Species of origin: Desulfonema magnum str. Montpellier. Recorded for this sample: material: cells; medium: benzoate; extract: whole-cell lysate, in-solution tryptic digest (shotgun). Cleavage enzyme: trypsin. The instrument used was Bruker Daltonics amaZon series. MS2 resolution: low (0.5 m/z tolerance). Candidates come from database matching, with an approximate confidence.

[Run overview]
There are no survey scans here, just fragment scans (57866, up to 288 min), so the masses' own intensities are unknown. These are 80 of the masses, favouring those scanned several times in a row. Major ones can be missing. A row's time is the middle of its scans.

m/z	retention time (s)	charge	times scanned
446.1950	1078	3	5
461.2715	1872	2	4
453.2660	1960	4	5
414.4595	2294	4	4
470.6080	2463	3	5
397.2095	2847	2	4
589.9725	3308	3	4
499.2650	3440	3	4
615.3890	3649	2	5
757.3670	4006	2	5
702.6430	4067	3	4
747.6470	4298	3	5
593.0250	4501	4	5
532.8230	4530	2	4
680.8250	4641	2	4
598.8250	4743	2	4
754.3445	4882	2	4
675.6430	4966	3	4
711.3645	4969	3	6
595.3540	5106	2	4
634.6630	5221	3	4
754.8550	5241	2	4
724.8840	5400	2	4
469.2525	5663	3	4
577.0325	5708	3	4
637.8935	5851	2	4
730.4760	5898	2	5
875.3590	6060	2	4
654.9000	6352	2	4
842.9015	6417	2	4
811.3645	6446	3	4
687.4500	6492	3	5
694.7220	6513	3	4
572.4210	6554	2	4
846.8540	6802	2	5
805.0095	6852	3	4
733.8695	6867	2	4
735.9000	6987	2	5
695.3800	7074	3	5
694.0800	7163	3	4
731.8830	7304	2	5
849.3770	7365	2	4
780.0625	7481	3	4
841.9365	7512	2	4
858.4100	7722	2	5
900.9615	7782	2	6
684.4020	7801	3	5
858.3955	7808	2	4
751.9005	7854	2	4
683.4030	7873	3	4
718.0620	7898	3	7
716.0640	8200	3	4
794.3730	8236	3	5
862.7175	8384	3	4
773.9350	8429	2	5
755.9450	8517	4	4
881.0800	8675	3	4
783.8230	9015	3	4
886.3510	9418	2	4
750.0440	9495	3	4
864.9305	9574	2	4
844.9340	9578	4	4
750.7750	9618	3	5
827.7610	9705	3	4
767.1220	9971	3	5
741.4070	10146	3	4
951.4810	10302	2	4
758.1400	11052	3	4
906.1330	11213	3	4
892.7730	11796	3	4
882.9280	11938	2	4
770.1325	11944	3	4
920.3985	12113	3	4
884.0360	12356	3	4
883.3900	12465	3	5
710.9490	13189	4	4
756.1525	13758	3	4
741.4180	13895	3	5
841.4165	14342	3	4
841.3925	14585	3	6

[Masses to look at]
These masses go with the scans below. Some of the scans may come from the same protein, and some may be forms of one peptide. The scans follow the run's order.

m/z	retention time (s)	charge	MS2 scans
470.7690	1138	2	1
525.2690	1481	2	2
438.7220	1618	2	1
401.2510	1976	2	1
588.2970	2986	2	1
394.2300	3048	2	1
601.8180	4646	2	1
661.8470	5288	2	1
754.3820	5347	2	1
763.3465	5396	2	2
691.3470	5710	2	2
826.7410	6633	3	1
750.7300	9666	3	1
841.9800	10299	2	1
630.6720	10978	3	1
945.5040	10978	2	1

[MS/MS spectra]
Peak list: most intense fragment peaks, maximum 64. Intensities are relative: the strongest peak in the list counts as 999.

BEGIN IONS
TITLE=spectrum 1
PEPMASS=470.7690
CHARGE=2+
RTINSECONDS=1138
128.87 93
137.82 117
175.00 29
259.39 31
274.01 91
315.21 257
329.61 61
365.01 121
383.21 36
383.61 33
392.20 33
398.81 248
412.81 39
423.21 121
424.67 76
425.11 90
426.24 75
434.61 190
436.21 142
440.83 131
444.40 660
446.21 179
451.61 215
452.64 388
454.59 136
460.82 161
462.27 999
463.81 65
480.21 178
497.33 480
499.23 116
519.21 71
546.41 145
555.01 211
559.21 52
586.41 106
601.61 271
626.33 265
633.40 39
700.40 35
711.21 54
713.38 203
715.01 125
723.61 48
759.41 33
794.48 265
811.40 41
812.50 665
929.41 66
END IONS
Possible peptides:
1. KVGPDEPAK 0.99
Matched peaks: 315.21: y3; 444.40: y4; 480.21: b5-NH3; 497.33: b5; 559.21: y5; 626.33: b6; 713.38: y7; 723.61: b7; 794.48: b8; 812.50: y8

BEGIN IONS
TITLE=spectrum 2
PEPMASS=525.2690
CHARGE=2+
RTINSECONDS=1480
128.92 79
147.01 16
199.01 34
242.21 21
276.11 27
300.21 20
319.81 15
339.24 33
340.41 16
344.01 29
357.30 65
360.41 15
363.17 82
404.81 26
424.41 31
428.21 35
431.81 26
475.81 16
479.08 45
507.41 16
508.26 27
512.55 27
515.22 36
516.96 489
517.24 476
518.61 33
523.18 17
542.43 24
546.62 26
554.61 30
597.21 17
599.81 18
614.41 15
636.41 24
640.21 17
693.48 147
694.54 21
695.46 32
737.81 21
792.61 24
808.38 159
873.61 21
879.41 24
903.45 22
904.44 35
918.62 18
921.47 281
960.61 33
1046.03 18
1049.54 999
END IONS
Possible peptides:
1. KLDGIC(+57.02)SEK 0.99
Matched peaks: 242.21: b2; 276.11: y2; 339.24: b3-H2O; 357.30: b3; 363.17: y3; 404.81: y7++; 517.24: precursor-NH3++; 636.41: y5; 693.48: y6; 694.54: y6 isotope; 808.38: y7; 904.44: y8-NH3; 921.47: y8

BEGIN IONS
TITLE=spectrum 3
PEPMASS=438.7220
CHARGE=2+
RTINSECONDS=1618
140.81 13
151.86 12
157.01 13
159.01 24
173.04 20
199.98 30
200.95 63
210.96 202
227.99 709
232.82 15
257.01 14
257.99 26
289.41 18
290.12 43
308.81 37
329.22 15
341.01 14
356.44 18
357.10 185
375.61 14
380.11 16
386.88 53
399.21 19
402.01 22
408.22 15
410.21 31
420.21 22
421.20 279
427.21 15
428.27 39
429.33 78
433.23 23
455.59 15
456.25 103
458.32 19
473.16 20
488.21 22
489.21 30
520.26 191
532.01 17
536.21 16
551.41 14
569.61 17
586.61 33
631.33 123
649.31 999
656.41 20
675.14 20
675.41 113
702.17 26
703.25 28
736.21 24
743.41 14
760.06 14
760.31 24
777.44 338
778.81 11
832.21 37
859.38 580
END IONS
Possible peptides:
1. VQEVMDR 0.99
Matched peaks: 227.99: b2; 290.12: y2; 357.10: b3; 421.20: y3; 428.27: a4; 456.25: b4; 520.26: y4; 631.33: y5-H2O; 649.31: y5; 702.17: b6; 760.31: y6-NH3; 777.44: y6

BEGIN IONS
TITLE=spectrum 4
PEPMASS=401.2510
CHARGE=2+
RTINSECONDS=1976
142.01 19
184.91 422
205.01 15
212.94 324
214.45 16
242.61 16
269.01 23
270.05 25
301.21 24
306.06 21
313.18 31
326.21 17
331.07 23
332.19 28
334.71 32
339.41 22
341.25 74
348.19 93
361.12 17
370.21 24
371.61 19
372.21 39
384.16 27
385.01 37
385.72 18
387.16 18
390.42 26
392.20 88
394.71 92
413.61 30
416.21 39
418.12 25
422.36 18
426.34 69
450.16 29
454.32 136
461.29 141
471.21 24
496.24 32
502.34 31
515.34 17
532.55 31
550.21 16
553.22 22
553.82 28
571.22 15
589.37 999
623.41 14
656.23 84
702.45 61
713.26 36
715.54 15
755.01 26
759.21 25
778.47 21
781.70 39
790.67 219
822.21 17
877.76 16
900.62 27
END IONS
Possible peptides:
1. VLGAISNK 0.99
Matched peaks: 270.05: b3; 341.25: b4; 348.19: y3; 392.20: precursor-H2O++; 426.34: a5; 454.32: b5; 461.29: y4; 589.37: y6; 702.45: y7

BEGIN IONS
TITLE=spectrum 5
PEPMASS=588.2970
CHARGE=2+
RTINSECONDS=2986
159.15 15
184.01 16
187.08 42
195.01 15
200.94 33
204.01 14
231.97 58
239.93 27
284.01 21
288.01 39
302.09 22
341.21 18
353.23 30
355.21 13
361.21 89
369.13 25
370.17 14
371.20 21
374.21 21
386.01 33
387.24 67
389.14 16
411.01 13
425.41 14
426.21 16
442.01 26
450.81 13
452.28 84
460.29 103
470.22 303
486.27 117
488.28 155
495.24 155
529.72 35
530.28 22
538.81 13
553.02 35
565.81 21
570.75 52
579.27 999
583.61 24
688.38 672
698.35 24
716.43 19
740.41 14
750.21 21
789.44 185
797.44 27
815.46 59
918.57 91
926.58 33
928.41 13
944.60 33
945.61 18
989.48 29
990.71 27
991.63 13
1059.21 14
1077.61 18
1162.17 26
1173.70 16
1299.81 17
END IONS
Possible peptides:
1. VSAETPMVEGR 0.99
Matched peaks: 159.15: a2; 187.08: b2; 361.21: y3; 369.13: b4-H2O; 387.24: b4; 460.29: y4; 470.22: b5-H2O; 486.27: y9-H2O++; 488.28: b5; 495.24: y9++; 579.27: precursor-H2O++; 688.38: y6; 698.35: b7-H2O; 789.44: y7; 797.44: b8-H2O; 815.46: b8; 918.57: y8; 926.58: b9-H2O; 944.60: b9; 945.61: b9 isotope; 989.48: y9

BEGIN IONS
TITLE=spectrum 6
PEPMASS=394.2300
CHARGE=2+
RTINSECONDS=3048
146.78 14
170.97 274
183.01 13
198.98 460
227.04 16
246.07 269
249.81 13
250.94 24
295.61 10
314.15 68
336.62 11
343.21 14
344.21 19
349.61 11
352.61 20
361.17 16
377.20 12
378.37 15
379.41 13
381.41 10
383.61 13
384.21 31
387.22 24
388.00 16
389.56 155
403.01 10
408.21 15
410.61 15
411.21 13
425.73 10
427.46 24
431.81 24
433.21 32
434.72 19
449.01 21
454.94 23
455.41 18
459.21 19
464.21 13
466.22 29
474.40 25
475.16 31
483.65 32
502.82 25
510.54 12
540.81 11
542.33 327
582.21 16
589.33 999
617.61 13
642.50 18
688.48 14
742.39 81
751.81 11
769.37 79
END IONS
Possible peptides:
1. VVDLDVK 0.99
Matched peaks: 170.97: a2; 198.98: b2; 246.07: y2; 314.15: b3; 427.46: b4; 474.40: y4; 542.33: b5; 589.33: y5

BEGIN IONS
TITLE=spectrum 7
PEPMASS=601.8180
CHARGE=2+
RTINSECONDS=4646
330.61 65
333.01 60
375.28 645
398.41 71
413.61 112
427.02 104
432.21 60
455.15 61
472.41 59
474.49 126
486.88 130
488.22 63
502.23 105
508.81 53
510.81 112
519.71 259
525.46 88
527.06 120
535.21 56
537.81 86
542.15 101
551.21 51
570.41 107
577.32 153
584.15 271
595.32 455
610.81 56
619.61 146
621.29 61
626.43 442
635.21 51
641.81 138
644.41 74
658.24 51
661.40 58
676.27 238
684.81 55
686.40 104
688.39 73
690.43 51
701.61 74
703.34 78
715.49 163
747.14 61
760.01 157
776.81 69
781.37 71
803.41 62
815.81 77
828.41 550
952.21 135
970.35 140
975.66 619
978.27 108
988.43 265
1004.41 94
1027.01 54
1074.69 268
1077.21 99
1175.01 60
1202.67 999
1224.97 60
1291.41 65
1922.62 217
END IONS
Possible peptides:
1. KVWLVSDMPK 0.95
Matched peaks: 375.28: y3; 472.41: y4-H2O; 488.22: y8++; 537.81: y9++; 577.32: y5; 626.43: b5; 658.24: y6-H2O; 676.27: y6; 828.41: b7; 975.66: y8; 1074.69: y9

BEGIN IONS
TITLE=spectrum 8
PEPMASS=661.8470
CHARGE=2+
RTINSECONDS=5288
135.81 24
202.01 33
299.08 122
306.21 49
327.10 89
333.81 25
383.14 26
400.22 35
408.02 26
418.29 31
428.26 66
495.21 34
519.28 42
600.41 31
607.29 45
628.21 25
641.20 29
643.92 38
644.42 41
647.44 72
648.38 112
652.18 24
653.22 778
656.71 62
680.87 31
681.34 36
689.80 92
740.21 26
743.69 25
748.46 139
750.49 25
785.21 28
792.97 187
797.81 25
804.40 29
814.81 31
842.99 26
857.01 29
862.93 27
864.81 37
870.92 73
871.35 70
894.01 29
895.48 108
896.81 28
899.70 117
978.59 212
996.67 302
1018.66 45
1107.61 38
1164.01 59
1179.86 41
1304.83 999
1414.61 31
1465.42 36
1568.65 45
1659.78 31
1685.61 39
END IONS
Possible peptides:
1. YYTFTGATLSAK 0.99
Matched peaks: 299.08: a2; 327.10: b2; 418.29: y4; 428.26: b3; 519.28: y5; 647.44: y7; 648.38: a5; 653.22: precursor-H2O++; 748.46: y8; 804.40: b7; 895.48: y9; 978.59: y10-H2O; 996.67: y10; 1018.66: b9

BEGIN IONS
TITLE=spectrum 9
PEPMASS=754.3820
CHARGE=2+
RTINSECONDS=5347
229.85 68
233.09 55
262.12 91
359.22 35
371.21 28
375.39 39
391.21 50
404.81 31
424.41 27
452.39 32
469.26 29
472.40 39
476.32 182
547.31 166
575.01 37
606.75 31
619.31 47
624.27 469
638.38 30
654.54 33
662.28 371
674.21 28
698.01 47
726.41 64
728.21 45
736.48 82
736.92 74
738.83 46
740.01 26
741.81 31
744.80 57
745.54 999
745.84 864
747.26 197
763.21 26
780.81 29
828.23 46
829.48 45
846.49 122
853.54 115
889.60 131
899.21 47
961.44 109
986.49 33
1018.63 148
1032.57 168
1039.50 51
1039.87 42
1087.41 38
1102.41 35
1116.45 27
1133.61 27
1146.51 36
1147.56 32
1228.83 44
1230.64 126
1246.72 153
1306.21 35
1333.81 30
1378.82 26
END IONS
Possible peptides:
1. IFTQEQVDATLSR 0.99
Matched peaks: 233.09: a2; 262.12: y2; 375.39: y3; 472.40: b4-H2O; 476.32: y4; 547.31: y5; 619.31: b5; 624.27: y11++; 662.28: y6; 698.01: y12++; 745.54: precursor-H2O++; 747.26: b6; 829.48: b7-NH3; 846.49: b7; 889.60: y8; 961.44: b8; 1018.63: y9; 1032.57: b9; 1116.45: b10-NH3; 1133.61: b10; 1146.51: y10; 1147.56: y10 isotope; 1230.64: y11-NH3; 1246.72: b11; 1333.81: b12

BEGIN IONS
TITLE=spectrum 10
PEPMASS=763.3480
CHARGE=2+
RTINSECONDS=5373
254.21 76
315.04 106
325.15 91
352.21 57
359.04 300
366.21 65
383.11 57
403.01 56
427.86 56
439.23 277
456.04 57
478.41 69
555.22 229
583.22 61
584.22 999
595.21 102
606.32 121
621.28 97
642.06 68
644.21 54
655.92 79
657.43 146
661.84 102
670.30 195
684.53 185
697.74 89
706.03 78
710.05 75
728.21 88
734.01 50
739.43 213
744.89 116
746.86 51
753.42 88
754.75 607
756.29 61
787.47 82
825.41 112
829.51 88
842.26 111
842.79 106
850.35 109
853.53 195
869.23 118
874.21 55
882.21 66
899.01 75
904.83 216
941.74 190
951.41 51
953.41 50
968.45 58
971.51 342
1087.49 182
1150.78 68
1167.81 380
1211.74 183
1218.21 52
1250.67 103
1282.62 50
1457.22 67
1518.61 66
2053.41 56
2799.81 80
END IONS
Possible peptides:
1. DAGDPVENAAFYEK 0.99
Matched peaks: 359.04: b4; 439.23: y3; 456.04: b5; 555.22: b6; 584.22: y10++; 642.06: y11++; 657.43: y5; 670.30: y12++; 684.53: b7; 706.03: y13++; 728.21: y6; 754.75: precursor-H2O++; 825.41: y7-NH3; 842.26: y7; 869.23: b9; 953.41: y8-H2O; 971.51: y8; 1087.49: b11; 1150.78: y10-NH3; 1167.81: y10; 1250.67: b12; 1282.62: y11

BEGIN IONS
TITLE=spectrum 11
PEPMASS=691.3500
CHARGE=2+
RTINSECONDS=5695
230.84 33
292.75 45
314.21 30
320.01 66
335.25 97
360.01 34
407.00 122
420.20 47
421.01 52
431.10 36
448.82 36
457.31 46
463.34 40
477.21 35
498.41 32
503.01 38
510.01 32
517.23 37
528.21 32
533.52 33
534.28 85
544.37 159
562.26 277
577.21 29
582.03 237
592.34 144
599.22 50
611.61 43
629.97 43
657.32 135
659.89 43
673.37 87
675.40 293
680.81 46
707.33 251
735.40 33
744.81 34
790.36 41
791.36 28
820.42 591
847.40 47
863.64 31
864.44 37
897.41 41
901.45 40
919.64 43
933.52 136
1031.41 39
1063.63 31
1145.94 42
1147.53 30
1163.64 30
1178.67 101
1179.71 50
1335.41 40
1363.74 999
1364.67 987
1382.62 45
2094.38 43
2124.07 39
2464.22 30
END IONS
Possible peptides:
1. FATEIIDEQMGK 0.99
Matched peaks: 335.25: y3; 431.10: b4-H2O; 463.34: y4; 534.28: a5; 544.37: b5-H2O; 562.26: b5; 582.03: y10++; 592.34: y5; 657.32: b6-H2O; 675.40: b6; 707.33: y6; 790.36: b7; 820.42: y7; 901.45: b8-H2O; 919.64: b8; 933.52: y8; 1163.64: y10; 1178.67: b10; 1179.71: b10 isotope

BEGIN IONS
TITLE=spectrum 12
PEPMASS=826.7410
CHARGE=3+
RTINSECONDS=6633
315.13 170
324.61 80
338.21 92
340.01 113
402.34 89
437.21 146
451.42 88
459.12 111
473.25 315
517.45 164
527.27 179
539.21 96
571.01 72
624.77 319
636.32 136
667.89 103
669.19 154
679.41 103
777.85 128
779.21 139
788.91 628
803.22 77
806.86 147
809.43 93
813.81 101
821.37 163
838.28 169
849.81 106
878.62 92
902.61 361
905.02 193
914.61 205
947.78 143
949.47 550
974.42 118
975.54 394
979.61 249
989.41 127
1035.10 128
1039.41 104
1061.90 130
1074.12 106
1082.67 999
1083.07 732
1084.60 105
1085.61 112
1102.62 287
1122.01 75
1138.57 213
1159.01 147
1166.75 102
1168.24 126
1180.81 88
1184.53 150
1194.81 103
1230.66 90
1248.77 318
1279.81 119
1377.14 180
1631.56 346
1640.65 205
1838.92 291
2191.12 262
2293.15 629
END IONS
Possible peptides:
1. GKEPDLYVSLKPGFEATDELAAK 0.99
Matched peaks: 315.13: b3; 402.34: y4; 527.27: b5; 624.77: y12++; 788.91: y15++; 803.22: b7; 838.28: y16++; 902.61: b8; 974.42: b18++; 989.41: b9; 1039.41: b19++; 1082.67: y20++; 1084.60: b10-H2O; 1085.61: b10-NH3; 1102.62: b10; 1122.01: b21-H2O++; 1138.57: y21-NH3++ or y21-H2O++; 1166.75: b22++; 1230.66: b11; 1248.77: y12; 1838.92: y17; 2293.15: y21

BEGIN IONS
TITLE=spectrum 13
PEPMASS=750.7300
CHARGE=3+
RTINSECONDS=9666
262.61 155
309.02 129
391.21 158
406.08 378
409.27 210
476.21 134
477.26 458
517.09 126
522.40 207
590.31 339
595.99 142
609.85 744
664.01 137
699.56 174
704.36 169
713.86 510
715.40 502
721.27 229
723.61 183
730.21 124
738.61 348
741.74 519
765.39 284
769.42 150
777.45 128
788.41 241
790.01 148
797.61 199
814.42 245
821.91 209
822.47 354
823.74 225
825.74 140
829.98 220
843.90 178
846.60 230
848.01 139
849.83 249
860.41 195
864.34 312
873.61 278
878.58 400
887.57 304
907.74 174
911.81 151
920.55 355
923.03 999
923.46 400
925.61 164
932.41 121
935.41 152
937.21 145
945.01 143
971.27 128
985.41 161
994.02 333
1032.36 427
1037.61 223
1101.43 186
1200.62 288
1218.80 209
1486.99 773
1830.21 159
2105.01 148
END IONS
Possible peptides:
1. VTLHLPMSPELPITMLAC(+57.02)AR 0.90
Matched peaks: 406.08: y3; 477.26: y4; 517.09: y9++; 590.31: y5; 609.85: b11++; 704.36: y6-NH3; 721.27: y6; 730.21: y13++; 765.39: b14++; 821.91: b15-H2O++; 822.47: y7; 843.90: y15++; 878.58: b16-H2O++; 887.57: b16++; 923.03: b17++; 935.41: y8; 994.02: b18-H2O++; 1032.36: y9; 1200.62: b11-H2O; 1218.80: b11

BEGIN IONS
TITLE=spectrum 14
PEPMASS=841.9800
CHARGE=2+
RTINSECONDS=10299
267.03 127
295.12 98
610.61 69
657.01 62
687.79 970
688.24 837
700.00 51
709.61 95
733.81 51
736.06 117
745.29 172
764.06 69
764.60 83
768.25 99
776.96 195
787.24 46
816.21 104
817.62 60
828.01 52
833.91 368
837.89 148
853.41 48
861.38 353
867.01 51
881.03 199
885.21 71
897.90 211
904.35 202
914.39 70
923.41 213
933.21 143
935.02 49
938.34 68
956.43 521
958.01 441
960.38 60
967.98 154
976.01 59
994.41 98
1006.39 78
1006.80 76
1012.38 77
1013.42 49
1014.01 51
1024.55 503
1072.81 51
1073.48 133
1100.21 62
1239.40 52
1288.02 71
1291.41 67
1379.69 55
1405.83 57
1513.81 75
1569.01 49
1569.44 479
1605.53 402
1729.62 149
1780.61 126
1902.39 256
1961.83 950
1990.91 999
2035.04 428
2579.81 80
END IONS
Possible peptides: unidentified

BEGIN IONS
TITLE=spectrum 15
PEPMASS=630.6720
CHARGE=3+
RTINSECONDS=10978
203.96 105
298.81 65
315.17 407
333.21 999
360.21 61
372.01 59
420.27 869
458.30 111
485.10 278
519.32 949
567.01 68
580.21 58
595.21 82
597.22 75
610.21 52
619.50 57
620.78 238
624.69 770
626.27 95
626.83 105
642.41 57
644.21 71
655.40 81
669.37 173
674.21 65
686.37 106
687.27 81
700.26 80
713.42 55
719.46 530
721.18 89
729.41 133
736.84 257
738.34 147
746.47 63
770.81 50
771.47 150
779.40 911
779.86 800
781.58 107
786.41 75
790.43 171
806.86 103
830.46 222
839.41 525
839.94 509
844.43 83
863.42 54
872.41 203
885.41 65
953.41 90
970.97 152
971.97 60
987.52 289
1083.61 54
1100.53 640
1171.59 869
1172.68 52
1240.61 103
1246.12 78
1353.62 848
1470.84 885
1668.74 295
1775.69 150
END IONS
Possible peptides:
1. LVDASDVESAIASLVSEGK 0.99
Matched peaks: 315.17: y3-H2O; 333.21: y3; 360.21: y7++; 420.27: y4; 458.30: a5; 519.32: y5; 620.78: b13-H2O++; 624.69: precursor-H2O+++; 686.37: b14++; 700.26: b7; 719.46: y7; 746.47: y15++; 779.40: b16++; 790.43: y8; 830.46: y17-H2O++; 839.41: y17++; 863.42: b18-H2O++; 872.41: b18++; 987.52: b10; 1100.53: b11; 1171.59: b12; 1240.61: b13-H2O; 1470.84: b15

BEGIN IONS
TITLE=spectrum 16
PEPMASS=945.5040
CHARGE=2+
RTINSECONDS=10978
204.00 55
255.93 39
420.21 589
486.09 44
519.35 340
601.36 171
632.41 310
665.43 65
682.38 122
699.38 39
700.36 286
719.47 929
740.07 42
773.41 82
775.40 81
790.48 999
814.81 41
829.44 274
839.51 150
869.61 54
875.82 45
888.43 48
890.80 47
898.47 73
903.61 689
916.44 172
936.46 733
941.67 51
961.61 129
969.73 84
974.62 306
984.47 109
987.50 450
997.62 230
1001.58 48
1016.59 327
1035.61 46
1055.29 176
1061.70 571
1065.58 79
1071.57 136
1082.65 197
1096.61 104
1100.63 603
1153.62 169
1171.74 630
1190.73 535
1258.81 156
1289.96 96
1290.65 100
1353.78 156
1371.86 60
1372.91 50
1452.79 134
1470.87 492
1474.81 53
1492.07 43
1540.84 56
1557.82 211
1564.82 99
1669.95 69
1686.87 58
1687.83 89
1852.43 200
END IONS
Same neutral mass as scan 15, at another charge and at about the same time. The peaks in common include scan 15's b11, b12, b15, y4, y5, y7, y8 and y17++.
Possible peptides:
1. LVDASDVESAIASLVSEGK 0.99
Matched peaks: 420.21: y4; 519.35: y5; 601.36: b6; 632.41: y6; 682.38: b7-H2O; 700.36: b7; 719.47: y7; 790.48: y8; 829.44: b8; 839.51: y17++; 888.43: a9; 898.47: b9-H2O; 903.61: y9; 916.44: b9; 936.46: precursor-H2O++; 974.62: y10; 987.50: b10; 1061.70: y11; 1082.65: b11-H2O; 1100.63: b11; 1153.62: b12-H2O; 1171.74: b12; 1190.73: y12; 1258.81: b13; 1289.96: y13; 1353.78: b14-H2O; 1371.86: b14; 1372.91: b14 isotope; 1452.79: b15-H2O; 1470.87: b15; 1474.81: y15-NH3; 1540.84: b16-NH3; 1557.82: b16; 1669.95: b17-NH3; 1686.87: b17

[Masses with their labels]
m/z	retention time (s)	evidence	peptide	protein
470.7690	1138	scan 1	KVGPDEPAK	acsA1
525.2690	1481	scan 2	KLDGIC(+57.02)SEK	enoyl-CoA hydratase (A0A975BPW0)
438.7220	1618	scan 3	VQEVMDR	enoyl-CoA hydratase (A0A975BPW0)
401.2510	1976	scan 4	VLGAISNK	acsA1
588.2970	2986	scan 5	VSAETPMVEGR	acsA1
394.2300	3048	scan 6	VVDLDVK	enoyl-CoA hydratase (A0A975BPW0)
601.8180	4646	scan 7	KVWLVSDMPK	acsA1
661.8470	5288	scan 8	YYTFTGATLSAK	enoyl-CoA hydratase (A0A975BPW0)
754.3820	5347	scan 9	IFTQEQVDATLSR	enoyl-CoA hydratase (A0A975BPW0)
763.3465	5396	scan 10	DAGDPVENAAFYEK	hisF1
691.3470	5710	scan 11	FATEIIDEQMGK	enoyl-CoA hydratase (A0A975BPW0)
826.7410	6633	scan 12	GKEPDLYVSLKPGFEATDELAAK	acsA1
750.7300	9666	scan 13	VTLHLPMSPELPITMLAC(+57.02)AR	acsA1
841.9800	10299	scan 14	no label	-
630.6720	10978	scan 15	LVDASDVESAIASLVSEGK	enoyl-CoA hydratase (A0A975BPW0)
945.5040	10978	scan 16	LVDASDVESAIASLVSEGK	enoyl-CoA hydratase (A0A975BPW0)

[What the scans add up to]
- Scans 1, 4, 5, 7, 12 and 13: 6 peptides of Acetate--CoA ligase (acsA1, A0A975BJM0). These scans cover residues 149-168, 243-253, 387-395, 588-610, 627-636 and 646-653 of its 677 residues.
- Scans 2, 3, 6, 8, 9, 11, 15 and 16: 7 peptides of enoyl-CoA hydratase (dnm_055620, A0A975BPW0). These scans cover residues 59-71, 104-112, 283-289, 372-378, 530-541, 552-570 and 629-640 of its 679 residues.